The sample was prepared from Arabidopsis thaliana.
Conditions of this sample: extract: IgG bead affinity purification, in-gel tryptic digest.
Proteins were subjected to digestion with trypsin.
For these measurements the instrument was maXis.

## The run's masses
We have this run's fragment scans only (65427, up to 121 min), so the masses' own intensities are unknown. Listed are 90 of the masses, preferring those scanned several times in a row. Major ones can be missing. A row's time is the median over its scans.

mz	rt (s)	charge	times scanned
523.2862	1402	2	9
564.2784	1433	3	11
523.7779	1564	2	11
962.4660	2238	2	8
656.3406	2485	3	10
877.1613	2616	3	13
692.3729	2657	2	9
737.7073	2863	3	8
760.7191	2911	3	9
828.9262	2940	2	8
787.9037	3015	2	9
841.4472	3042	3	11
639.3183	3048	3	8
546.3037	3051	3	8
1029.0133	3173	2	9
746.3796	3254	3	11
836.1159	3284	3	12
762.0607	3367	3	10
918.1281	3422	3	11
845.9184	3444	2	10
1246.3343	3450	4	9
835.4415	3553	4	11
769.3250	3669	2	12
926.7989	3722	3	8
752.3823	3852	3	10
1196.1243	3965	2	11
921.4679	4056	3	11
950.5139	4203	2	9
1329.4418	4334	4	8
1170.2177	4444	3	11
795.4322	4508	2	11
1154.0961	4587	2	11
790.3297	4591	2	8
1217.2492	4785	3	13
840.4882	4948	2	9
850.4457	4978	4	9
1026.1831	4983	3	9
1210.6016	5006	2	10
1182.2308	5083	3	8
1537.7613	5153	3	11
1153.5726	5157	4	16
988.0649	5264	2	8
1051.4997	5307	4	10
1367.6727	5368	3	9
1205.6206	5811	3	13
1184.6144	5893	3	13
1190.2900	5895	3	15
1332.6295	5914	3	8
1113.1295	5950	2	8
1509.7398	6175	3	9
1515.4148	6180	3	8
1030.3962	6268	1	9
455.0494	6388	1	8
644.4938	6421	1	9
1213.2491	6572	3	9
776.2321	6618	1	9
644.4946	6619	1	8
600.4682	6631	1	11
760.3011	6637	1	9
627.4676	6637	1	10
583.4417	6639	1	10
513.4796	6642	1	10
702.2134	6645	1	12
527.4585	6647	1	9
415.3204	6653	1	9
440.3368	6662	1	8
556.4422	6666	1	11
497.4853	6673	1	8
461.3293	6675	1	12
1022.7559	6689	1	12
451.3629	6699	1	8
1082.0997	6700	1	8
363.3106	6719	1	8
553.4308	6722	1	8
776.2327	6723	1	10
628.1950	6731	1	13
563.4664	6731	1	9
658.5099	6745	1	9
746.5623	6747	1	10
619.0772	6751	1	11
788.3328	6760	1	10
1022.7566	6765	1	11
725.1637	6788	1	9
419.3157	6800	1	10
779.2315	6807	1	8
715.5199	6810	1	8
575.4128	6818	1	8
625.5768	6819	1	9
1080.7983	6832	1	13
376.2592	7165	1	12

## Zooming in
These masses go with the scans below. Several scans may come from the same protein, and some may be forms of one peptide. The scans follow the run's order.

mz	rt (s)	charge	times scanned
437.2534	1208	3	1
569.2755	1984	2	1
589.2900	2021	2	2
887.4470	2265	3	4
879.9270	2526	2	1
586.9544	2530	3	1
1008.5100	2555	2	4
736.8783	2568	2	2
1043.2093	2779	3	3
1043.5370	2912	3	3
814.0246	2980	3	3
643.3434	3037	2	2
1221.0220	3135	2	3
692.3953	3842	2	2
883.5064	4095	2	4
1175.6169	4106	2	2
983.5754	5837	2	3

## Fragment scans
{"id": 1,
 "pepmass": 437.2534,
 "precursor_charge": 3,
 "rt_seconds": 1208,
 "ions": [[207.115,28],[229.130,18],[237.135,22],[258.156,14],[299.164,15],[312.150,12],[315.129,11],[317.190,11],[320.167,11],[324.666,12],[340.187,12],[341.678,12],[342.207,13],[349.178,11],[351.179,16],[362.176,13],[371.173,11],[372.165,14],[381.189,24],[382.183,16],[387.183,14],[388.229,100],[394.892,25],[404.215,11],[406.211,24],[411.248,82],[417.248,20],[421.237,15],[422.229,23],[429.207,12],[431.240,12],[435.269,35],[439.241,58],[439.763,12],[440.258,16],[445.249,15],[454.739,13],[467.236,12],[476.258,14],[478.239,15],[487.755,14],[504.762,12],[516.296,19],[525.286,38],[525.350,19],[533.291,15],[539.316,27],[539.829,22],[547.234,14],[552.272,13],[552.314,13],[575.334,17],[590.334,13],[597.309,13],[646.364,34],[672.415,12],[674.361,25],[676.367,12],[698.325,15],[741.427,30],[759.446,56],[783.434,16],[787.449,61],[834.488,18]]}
Fragment ions: -
Call: unassigned
Several fragments fit a peptide of similar m/z: SFSRPVLHAAAR (3+, m/z 437.91): y3+ at 317.19, y4+ at 388.23, b4+ at 478.24, y5+ at 525.29, b6+ at 674.36, b7+ at 787.45

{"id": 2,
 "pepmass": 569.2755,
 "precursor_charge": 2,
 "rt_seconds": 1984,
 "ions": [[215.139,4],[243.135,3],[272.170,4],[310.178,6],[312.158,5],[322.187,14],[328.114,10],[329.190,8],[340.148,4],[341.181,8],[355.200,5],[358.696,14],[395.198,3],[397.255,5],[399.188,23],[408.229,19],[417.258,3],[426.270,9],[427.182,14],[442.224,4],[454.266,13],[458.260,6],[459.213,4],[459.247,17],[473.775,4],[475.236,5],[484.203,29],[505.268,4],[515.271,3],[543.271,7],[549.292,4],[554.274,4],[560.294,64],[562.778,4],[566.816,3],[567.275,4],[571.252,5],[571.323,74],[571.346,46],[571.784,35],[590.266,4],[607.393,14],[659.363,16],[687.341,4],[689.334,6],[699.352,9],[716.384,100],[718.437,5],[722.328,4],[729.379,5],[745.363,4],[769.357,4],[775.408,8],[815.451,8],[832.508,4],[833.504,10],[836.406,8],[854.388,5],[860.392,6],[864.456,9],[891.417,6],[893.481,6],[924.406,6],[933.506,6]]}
Fragment ions: b5+ at 543.27, b8+ +GYQ at 891.42, b7-H2O+ at 745.36
Call: INDLSGYQEV 0.35 / anything else 0.65
Source protein: Cytochrome P450 superfamily protein (AN1_LOCUS15054, A0A654FDJ2), if the peptide is right

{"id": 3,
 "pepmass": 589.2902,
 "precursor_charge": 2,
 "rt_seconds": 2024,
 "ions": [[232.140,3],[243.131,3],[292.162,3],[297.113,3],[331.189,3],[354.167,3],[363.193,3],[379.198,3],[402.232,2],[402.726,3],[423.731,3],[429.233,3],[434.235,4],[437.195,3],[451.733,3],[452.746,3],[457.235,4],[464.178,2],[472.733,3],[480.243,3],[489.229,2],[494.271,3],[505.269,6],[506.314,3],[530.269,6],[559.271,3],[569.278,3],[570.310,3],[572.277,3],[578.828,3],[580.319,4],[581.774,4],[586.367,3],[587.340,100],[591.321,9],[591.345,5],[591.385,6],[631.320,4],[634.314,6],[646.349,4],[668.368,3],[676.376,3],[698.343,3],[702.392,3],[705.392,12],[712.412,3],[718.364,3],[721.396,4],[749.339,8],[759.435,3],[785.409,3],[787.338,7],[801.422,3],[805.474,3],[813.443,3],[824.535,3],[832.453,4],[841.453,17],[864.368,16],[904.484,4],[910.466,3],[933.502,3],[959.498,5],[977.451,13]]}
Fragment ions: y3+ +STR at 363.19, y4+ +A at 434.24, y5+ +A at 505.27, y6+ +E at 634.31, y7+ +D at 749.34, y8+ +D at 864.37, y9+ +L at 977.45, y9++ at 489.23, b4+ at 429.23
Call: SLLDDEAASTR 0.99
Source protein: Nuclear pore complex protein NUP62 (NUP62, Q8L7F7)

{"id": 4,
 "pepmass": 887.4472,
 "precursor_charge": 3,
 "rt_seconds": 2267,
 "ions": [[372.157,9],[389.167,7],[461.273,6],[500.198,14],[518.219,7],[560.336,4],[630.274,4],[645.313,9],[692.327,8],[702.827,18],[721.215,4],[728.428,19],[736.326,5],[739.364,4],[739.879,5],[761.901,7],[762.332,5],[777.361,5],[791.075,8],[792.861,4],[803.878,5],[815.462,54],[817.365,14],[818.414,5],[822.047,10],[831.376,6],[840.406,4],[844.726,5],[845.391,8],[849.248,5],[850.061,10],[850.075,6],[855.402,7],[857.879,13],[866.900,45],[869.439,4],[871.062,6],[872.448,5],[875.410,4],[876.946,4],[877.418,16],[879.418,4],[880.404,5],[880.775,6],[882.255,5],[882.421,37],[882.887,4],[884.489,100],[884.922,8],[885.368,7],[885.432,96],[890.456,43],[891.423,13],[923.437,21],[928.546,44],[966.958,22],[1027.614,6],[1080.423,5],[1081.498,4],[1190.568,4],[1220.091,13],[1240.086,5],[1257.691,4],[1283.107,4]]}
Fragment ions: y5+ at 461.27, y6+ +V at 560.34, y8+ +PA at 728.43, y9+ +S at 815.46, y10+ +I at 928.55, y11+ +V at 1027.61, b4+ at 389.17, b12++ at 645.31, b13++ +D at 702.83, b15++ +ND at 817.37, b16++ +V at 866.90, b17++ +I at 923.44, b18++ +S at 966.96, b5-H2O+ at 500.20, b7-H2O++ at 372.16, b16-H2O++ at 857.88
Call: SSDVEKDKSEAIDNDVISPAVGSGIK 0.90
Source protein: Kinetochore-associated protein KNL-2 homolog (KNL2, F4KCE9)

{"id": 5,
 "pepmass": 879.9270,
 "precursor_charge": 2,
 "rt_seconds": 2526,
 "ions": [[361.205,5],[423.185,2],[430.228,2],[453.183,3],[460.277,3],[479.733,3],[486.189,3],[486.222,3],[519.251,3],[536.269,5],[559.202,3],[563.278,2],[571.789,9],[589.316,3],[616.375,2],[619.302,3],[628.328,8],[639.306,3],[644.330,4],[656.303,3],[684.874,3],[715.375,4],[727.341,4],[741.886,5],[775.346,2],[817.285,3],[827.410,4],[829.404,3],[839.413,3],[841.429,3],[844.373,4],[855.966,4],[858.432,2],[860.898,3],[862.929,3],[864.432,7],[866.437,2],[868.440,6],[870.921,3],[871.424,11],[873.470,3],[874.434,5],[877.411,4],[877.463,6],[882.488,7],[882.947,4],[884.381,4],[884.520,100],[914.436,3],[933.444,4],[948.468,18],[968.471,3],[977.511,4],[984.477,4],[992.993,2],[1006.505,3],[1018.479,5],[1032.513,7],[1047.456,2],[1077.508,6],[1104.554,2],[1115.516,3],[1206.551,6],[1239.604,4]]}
Fragment ions: y6+ at 644.33, y7+ +A at 715.38, y9+ +SM at 933.44, y10+ +V at 1032.51, b5+ at 656.30, b6+ +A at 727.34, b10+ at 1115.52, p-H2O++ at 870.92
Call: ELFEHAVSMAPSDAVR 0.90
Source protein: Uncharacterized protein (At5g28740, A0A178ULT4)

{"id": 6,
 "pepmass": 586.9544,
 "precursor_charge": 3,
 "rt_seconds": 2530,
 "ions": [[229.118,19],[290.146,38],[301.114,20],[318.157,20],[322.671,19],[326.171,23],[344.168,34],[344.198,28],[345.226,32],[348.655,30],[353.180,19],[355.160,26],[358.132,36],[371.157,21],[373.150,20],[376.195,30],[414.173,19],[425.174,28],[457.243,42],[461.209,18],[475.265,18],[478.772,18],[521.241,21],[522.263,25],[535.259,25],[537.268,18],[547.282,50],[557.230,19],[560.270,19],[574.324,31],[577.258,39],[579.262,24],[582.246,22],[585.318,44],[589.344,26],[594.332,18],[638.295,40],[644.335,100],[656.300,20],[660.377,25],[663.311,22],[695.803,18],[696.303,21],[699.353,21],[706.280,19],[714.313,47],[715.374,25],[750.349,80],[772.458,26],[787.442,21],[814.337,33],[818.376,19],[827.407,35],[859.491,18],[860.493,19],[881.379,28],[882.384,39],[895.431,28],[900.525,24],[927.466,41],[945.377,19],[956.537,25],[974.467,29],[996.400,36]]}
Same neutral mass as scan 5, in a different charge state and at about the same time. Shared peaks include that scan's b5+, y6+ and y7+.
Fragment ions: y3+ +AVR at 345.23, y5+ +SD at 547.28, y6+ +P at 644.34, y6++ at 322.67, y7+ +A at 715.37, b5+ at 656.30, y14-NH3++ at 750.35, b5-H2O+ at 638.30, b8-H2O+ at 895.43, internal-APSD at 371.16
Call: ELFEHAVSMAPSDAVR 0.90
Source protein: Uncharacterized protein (At5g28740, A0A178ULT4)

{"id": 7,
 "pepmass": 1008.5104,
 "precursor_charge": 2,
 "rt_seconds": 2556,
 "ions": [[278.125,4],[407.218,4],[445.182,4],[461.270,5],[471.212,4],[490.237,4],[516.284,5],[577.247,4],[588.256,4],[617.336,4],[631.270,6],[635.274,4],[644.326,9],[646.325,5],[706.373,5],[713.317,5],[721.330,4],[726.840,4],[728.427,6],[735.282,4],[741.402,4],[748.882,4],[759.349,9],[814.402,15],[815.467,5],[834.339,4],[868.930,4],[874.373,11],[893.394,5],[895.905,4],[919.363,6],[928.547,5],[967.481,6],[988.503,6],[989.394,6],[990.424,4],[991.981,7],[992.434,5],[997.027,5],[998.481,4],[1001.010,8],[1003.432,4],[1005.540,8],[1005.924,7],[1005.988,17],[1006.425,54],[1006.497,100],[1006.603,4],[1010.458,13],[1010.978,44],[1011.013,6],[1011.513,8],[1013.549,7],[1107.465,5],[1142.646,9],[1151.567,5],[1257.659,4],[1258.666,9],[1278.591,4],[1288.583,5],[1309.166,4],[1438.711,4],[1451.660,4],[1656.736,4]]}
Compared with scan 4, the neutral mass is about 644.31 Da lighter. Recurring here: that scan's y5+, y8+, y9+ and y10+.
Fragment ions: y5+ at 461.27, y8+ +PAV at 728.43, y9+ +S at 815.47, y10+ +I at 928.55, y12+ +DV at 1142.65, y13+ +N[Deamidated] at 1257.66, b6+ at 644.33, b7+ +D at 759.35, b8+ +N[Deamidated] at 874.37, b9+ +D at 989.39, b12+ +VIS at 1288.58
Call: DKSEAIDN[Deamidated]DVISPAVGSGIK 0.90
Source protein: Kinetochore-associated protein KNL-2 homolog (KNL2, F4KCE9)

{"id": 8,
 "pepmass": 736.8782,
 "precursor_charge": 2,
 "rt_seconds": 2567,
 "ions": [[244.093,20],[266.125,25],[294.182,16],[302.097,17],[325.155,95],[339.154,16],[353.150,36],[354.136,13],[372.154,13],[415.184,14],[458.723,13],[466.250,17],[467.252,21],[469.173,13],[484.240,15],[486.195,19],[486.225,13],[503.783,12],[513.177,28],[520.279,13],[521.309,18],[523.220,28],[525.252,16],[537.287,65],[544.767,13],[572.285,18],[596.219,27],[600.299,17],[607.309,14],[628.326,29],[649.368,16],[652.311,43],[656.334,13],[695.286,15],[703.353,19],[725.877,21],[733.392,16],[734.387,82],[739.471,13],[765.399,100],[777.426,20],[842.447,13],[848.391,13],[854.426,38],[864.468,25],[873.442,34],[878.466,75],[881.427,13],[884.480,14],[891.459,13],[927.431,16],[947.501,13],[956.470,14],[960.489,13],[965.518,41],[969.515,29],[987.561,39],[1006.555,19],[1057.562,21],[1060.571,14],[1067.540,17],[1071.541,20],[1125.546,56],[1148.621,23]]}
Fragment ions: y4+ at 521.31, y5+ +Q at 649.37, y6+ +Q at 777.43, y8+ +PI at 987.56, b2+ +DQ at 244.09, b3+ +Q at 372.15, b4+ +N at 486.20, b4-NH3+ at 469.17
Call: DQQNPIQQFQVK 0.90
Source protein: Chloroplastic import inner membrane translocase subunit HP30-2 (HP30-2, Q9FLT9) (or a close relative)

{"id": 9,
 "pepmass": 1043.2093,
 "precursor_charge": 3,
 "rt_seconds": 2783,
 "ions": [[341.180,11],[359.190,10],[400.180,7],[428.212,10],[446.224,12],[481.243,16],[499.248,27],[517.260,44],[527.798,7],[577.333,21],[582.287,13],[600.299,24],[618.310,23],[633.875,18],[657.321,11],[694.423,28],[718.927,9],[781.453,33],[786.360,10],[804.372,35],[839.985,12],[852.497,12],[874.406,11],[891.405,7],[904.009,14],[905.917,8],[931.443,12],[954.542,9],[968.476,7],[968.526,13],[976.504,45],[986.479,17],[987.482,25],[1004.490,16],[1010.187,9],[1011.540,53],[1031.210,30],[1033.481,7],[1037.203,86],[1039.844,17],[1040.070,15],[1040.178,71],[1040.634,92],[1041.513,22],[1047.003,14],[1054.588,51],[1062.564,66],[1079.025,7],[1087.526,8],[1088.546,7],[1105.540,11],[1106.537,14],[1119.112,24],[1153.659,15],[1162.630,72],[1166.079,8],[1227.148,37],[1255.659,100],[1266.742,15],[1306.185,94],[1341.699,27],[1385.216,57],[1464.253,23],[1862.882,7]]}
Fragment ions: y6+ at 694.42, y7+ +S at 781.45, y8+ +A at 852.50, y10+ +TT at 1054.59, y10++ at 527.80, y11+ +V at 1153.66, y11++ at 577.33, y12+ +L at 1266.74, y12++ at 633.88, y14++ +GL at 718.93, y16++ +QN at 839.99, y17++ +Q at 904.01, y18++ +E at 968.53, y20++ +TS at 1062.56, y21++ +L at 1119.11, y22++ +S at 1162.63, y23++ +E at 1227.15, y24++ +G at 1255.66, y25++ +T at 1306.19, y26++ +A at 1341.70, y27++ +S at 1385.22, y29++ +SA at 1464.25, y29+++ at 976.50, y30+++ +T at 1010.19, b4+ at 359.19, b5+ +S at 446.22, b6+ +A at 517.26, b7+ +T at 618.31, b9+ +GE at 804.37, b10+ +S at 891.41, b11+ +L at 1004.49, b12+ +T at 1105.54, b4-H2O+ at 341.18, b5-H2O+ at 428.21, b6-H2O+ at 499.25, b7-H2O+ at 600.30, b8-H2O+ at 657.32, b9-H2O+ at 786.36, b11-H2O+ at 986.48, b12-H2O+ at 1087.53, p-H2O+++ at 1037.20, b12+ M+1 at 1106.54
Call: VTSASATGESLTSEQQNGLLVTTASPHSLLK 0.99
Source protein: Kinetochore-associated protein KNL-2 homolog (KNL2, F4KCE9)

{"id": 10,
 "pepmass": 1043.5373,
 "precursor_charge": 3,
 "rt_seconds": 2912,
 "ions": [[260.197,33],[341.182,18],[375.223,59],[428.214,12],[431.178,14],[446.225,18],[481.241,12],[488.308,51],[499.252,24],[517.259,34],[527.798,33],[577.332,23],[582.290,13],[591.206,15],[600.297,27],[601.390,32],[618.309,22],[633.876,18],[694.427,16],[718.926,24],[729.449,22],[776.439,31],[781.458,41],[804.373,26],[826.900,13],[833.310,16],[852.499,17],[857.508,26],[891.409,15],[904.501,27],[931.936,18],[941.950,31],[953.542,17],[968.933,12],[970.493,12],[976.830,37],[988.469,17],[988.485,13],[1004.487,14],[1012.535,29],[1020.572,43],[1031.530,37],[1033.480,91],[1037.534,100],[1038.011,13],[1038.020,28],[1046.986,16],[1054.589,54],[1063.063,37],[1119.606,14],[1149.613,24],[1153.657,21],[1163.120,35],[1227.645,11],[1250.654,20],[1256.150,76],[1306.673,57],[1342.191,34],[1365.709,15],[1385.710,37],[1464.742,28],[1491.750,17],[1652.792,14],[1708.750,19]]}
Compared with scan 9, this peptide measures about 0.98 Da heavier. The peaks in common include scan 9's y7+, y8+, y10+, y10++, y11+, y11++, y12++ and y14++. Moved by the same mass, divided by the ion's charge: scan 9's y17++ to 904.50, y20++ to 1063.06, y21++ to 1119.61, y22++ to 1163.12, y23++ to 1227.65.
Fragment ions: y2+ +LK at 260.20, y6+ at 694.43, y7+ +S at 781.46, y8+ +A at 852.50, y9+ +T at 953.54, y10+ +T at 1054.59, y10++ at 527.80, y11+ +V at 1153.66, y11++ at 577.33, y12++ +L at 633.88, y14++ +GL at 718.93, y15++ +N[Deamidated] at 776.44, y17++ +QQ at 904.50, y19++ +SE at 1012.54, y20++ +T at 1063.06, y21++ +L at 1119.61, y22++ +S at 1163.12, y23++ +E at 1227.65, y24++ +G at 1256.15, y25++ +T at 1306.67, y26++ +A at 1342.19, y27++ +S at 1385.71, y29++ +SA at 1464.74, y29+++ at 976.83, b5+ at 446.23, b6+ +A at 517.26, b7+ +T at 618.31, b9+ +GE at 804.37, b10+ +S at 891.41, b11+ +L at 1004.49, b30++ at 1491.75, b4-H2O+ at 341.18, b5-H2O+ at 428.21, b6-H2O+ at 499.25, b7-H2O+ at 600.30, p-H2O+++ at 1037.53
Call: VTSASATGESLTSEQQN[Deamidated]GLLVTTASPHSLLK 0.98
Source protein: Kinetochore-associated protein KNL-2 homolog (KNL2, F4KCE9)

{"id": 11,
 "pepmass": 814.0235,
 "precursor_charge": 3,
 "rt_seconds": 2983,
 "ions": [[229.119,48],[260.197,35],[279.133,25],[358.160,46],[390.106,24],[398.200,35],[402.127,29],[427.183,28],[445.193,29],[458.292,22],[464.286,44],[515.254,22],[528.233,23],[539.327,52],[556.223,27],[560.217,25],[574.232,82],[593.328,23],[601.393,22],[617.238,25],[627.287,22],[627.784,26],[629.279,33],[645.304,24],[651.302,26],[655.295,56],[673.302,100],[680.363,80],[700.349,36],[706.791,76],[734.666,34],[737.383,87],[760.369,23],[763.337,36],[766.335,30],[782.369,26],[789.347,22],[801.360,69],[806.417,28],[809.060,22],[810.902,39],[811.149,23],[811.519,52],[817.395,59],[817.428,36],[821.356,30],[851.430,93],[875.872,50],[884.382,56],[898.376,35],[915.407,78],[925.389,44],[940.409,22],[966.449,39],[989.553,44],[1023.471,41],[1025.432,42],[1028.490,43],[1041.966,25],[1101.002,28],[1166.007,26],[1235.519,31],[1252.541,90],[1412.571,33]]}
Fragment ions: y2+ +IK at 260.20, y4+ +GF at 464.29, y5+ +E at 593.33, y6+ +S at 680.36, y7+ +G at 737.38, y8+ +N at 851.43, y9+ +D at 966.45, y10+ +G at 1023.47, y12+ +ND at 1252.54, y13+ +C[Carbamidomethyl] at 1412.57, y13++ at 706.79, y14++ +L at 763.34, y16++ +QN at 884.38, b2+ +LD at 229.12, b3+ +E at 358.16, b4+ +S at 445.19, b5+ +E at 574.23, b6+ +V at 673.30, b7+ +Q at 801.36, b8+ +N at 915.41, b9+ +L at 1028.49, y12-NH3+ at 1235.52, y16-NH3++ at 875.87, b4-H2O+ at 427.18, b5-H2O+ at 556.22, b6-H2O+ at 655.30, b8-NH3+ at 898.38, a6+ at 645.30, internal-C[Carbamidomethyl]ND at 390.11, internal-NDGD at 402.13
Call: LDESEVQNLC[Carbamidomethyl]NDGDNGSEGFIK 0.99
Source protein: Kinetochore-associated protein KNL-2 homolog (KNL2, F4KCE9)

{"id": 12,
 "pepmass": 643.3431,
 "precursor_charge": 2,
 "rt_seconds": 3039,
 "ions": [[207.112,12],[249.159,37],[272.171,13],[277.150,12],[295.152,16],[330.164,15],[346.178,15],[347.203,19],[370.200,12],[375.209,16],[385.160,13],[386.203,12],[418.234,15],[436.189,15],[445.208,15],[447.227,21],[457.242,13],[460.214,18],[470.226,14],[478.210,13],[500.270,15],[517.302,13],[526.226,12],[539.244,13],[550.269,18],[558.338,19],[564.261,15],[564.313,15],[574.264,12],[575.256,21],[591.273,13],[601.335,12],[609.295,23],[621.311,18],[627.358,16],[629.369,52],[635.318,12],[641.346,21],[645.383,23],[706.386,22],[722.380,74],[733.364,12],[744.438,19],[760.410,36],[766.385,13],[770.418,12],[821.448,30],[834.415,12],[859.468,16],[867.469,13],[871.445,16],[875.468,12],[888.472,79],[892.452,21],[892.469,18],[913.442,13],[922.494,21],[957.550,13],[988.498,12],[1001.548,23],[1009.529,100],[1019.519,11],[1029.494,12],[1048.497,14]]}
Fragment ions: y3+ +ATR at 347.20, y5+ +FD at 609.30, y6+ +L at 722.38, y7+ +V at 821.45, y8+ +T at 922.49, y9+ +S at 1009.53, b2+ +YL at 277.15, y4-NH3+ at 445.21, b3-H2O+ at 346.18, b4-H2O+ at 447.23, a2+ at 249.16
Call: YLSTVLFDATR 0.99
Source protein: Cysteine synthase 1 (OASA1, P47998)

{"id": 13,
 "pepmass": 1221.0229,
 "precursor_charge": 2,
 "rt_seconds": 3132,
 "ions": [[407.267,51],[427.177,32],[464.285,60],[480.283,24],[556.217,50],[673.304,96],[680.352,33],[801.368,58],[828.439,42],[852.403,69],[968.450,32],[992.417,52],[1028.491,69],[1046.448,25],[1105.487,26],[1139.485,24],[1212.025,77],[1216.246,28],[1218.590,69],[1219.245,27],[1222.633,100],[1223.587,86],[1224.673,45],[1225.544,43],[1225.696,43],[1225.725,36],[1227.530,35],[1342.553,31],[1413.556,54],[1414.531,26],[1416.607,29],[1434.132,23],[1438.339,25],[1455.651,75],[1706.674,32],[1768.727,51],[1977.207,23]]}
Against scan 11, this peptide measures about 0.98 Da heavier. Recurring here: that scan's b6+, b7+, b9+, y4+ and y6+. Shifted by that mass: that scan's y8+ to 852.40, y13+ to 1413.56.
Fragment ions: y3+ +FIK at 407.27, y4+ +G at 464.29, y6+ +SE at 680.35, y8+ +N[Deamidated]G at 852.40, y11+ +DGD at 1139.49, y13+ +C[Carbamidomethyl]N at 1413.56, y16+ +QNL at 1768.73, b6+ at 673.30, b7+ +Q at 801.37, b9+ +NL at 1028.49, b4-H2O+ at 427.18, b5-H2O+ at 556.22, p-H2O++ at 1212.03
Call: LDESEVQNLC[Carbamidomethyl]NDGDN[Deamidated]GSEGFIK 0.80 / anything else 0.20
Source protein: Kinetochore-associated protein KNL-2 homolog (KNL2, F4KCE9), if the peptide is right

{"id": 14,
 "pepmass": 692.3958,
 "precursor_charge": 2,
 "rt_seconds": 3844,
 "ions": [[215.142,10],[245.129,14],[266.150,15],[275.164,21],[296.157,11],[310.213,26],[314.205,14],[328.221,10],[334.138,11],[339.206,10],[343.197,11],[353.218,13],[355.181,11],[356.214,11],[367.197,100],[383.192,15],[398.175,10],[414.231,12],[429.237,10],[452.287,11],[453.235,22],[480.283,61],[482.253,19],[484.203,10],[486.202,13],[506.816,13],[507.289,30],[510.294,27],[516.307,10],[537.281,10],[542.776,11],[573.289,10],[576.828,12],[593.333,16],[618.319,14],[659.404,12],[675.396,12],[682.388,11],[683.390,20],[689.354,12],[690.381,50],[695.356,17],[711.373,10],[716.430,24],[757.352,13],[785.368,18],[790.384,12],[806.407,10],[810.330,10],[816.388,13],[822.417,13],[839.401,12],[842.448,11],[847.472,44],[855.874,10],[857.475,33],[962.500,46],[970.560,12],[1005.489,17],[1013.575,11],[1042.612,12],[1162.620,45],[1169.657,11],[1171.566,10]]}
Fragment ions: y4+ at 510.29, y7+ +SFL at 857.48, y7++ at 429.24, y8+ +I at 970.56, y10+ +QA at 1169.66, b2+ +TL at 215.14, b3+ +Q at 343.20, b4+ +A at 414.23, y10-NH3++ at 576.83, p-H2O++ at 683.39
Call: TLQAISFLSYLK 0.90
Source protein: RING-type E3 ubiquitin transferase (AT9943_LOCUS9476, A0A7G2EGB7)

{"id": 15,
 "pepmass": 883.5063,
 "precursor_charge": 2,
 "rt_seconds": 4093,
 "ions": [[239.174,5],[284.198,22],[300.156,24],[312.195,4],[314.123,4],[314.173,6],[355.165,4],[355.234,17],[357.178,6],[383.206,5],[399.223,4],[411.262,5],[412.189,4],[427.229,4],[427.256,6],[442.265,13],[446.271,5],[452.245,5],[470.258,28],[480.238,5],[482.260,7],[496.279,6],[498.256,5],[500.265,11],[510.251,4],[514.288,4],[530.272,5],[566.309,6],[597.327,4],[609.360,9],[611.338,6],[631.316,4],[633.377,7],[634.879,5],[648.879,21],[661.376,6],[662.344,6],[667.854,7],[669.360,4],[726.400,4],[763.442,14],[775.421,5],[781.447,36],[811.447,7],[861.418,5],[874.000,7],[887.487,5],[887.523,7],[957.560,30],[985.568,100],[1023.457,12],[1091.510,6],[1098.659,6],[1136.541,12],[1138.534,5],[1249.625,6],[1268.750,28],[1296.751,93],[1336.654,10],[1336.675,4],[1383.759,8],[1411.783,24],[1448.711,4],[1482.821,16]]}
Fragment ions: y4+ at 446.27, y6+ +TD at 662.34, y7+ +L at 775.42, y9+ +PL at 985.57, y10+ +L at 1098.66, y12+ +PT at 1296.75, y12++ at 648.88, y13+ +D at 1411.78, y14+ +A at 1482.82, b3+ +GLL at 284.20, b4+ +A at 355.23, b5+ +D at 470.26, b8+ +PTL at 781.45, b5-H2O+ at 452.25, b8-H2O+ at 763.44, a5+ at 442.27, internal-LAD at 300.16, internal-PTL at 312.20
Call: GLLADPTLPLLTDSALR 0.99
Source protein: Chloroplastic import inner membrane translocase subunit HP30-2 (HP30-2, Q9FLT9)
Apparently also in the isolation window: EALLSLLQEDEFIDK (2+, m/z 881.96): b3+ at 314.17, b4+ at 427.26, b5+ at 514.29, y8+ at 1023.46, y9+ at 1136.54, y10+ at 1249.63

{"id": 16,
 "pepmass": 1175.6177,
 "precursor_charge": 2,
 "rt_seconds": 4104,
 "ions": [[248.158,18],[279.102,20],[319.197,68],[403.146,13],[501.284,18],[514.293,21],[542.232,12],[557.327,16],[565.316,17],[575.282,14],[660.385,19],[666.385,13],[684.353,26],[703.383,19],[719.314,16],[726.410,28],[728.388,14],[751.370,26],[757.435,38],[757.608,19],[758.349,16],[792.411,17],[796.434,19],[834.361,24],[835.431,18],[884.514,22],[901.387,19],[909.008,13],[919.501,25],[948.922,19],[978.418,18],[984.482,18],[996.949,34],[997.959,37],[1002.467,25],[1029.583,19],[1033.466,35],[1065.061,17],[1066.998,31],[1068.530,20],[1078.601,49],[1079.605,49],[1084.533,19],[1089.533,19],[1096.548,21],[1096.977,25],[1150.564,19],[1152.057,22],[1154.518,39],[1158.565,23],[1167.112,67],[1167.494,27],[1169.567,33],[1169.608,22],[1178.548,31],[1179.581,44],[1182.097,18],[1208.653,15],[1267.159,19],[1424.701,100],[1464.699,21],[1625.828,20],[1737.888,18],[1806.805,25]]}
Fragment ions: y2+ +TK at 248.16, y3+ +A at 319.20, y6+ +ELV at 660.39, y7+ +P at 757.44, y10++ +DNY at 575.28, y12+ +FQ at 1424.70, y15+ +LSL at 1737.89, b7+ at 726.41, p-NH3++ at 1167.11
Call: VASNQILSLFQDNYPELVATK 0.90
Source protein: Patellin-6 (PATL6, Q9SCU1)

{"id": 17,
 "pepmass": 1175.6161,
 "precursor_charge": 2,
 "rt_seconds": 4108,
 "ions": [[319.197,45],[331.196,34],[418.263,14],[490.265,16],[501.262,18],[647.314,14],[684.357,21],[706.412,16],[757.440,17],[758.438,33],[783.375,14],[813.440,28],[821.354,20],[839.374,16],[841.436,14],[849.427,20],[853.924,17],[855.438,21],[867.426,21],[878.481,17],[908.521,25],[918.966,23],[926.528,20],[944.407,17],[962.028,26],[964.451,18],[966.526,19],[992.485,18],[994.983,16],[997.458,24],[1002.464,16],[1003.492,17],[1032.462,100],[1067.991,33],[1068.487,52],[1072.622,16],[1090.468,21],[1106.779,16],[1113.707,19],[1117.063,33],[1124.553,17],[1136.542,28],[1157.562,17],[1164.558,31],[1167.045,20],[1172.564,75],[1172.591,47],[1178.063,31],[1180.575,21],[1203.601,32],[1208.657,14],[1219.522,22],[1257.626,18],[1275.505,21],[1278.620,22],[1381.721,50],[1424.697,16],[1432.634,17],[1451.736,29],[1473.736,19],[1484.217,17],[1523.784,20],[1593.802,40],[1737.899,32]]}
Same precursor as scan 16 and at about the same time. The peaks in common include scan 16's y3+, y7+, y12+ and y15+.
Fragment ions: y3+ +ATK at 319.20, y4+ +V at 418.26, y7+ +PEL at 757.44, y12+ at 1424.70, y15+ +LSL at 1737.90, b8+ at 813.44, b9+ +L at 926.53, b14+ at 1593.80, y20-H2O++ at 1117.06, b9-H2O+ at 908.52
Call: VASNQILSLFQDNYPELVATK 0.90
Source protein: Patellin-6 (PATL6, Q9SCU1)

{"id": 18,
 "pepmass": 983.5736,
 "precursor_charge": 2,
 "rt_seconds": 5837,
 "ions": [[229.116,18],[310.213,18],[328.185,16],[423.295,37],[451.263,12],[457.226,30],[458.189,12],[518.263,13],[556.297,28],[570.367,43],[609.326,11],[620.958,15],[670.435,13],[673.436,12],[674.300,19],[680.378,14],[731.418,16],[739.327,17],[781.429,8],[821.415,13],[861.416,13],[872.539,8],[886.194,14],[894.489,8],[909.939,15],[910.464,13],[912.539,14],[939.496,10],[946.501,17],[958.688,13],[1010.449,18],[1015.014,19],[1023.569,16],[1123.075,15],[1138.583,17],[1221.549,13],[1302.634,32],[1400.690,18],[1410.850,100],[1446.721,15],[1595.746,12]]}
Fragment ions: y8+ at 872.54, y14+ at 1410.85, b2+ +DL at 229.12, b3+ +V at 328.19, b4+ +E at 457.23, b5+ +V at 556.30, b9+ at 894.49
Call: DLVEVPAAVLSSLEVILAK 0.90
Source protein: Lon protease homolog 2, peroxisomal (LON2, O64948)

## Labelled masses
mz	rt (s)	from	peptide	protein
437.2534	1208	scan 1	not assigned	-
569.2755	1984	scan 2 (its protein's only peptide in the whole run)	INDLSGYQEV (only a guess)	Cytochrome P450 superfamily protein (A0A654FDJ2), if the peptide is right (rests on one peptide)
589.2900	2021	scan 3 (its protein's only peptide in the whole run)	SLLDDEAASTR	NUP62 (rests on one peptide)
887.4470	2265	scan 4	SSDVEKDKSEAIDNDVISPAVGSGIK	KNL2
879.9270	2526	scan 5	ELFEHAVSMAPSDAVR	Uncharacterized protein (A0A178ULT4)
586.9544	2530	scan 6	ELFEHAVSMAPSDAVR	Uncharacterized protein (A0A178ULT4)
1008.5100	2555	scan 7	DKSEAIDN[Deamidated]DVISPAVGSGIK	KNL2
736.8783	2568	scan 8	DQQNPIQQFQVK	HP30-2 (or a close relative)
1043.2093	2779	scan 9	VTSASATGESLTSEQQNGLLVTTASPHSLLK	KNL2
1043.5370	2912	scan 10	VTSASATGESLTSEQQN[Deamidated]GLLVTTASPHSLLK	KNL2
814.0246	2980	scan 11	LDESEVQNLC[Carbamidomethyl]NDGDNGSEGFIK	KNL2
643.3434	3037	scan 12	YLSTVLFDATR	OASA1
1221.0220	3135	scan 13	LDESEVQNLC[Carbamidomethyl]NDGDN[Deamidated]GSEGFIK (uncertain)	KNL2, if the peptide is right
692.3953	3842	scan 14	TLQAISFLSYLK	RING-type E3 ubiquitin transferase (A0A7G2EGB7)
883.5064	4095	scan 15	GLLADPTLPLLTDSALR	HP30-2
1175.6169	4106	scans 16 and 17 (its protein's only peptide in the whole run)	VASNQILSLFQDNYPELVATK	PATL6 (rests on one peptide)
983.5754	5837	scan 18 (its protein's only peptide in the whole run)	DLVEVPAAVLSSLEVILAK	LON2 (rests on one peptide)

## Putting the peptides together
- Scans 4, 7, 9, 10 and 11: 4 peptides of Kinetochore-associated protein KNL-2 homolog (KNL2, F4KCE9). These scans cover residues 243-264, 267-292 and 302-332 of its 598 residues. Scan 13 may belong here too.
- Scans 8 and 15: 2 peptides of Chloroplastic import inner membrane translocase subunit HP30-2 (HP30-2, Q9FLT9). These scans cover residues 22-33 and 213-229 of its 259 residues. 1 of the peptides could also come from a close relative.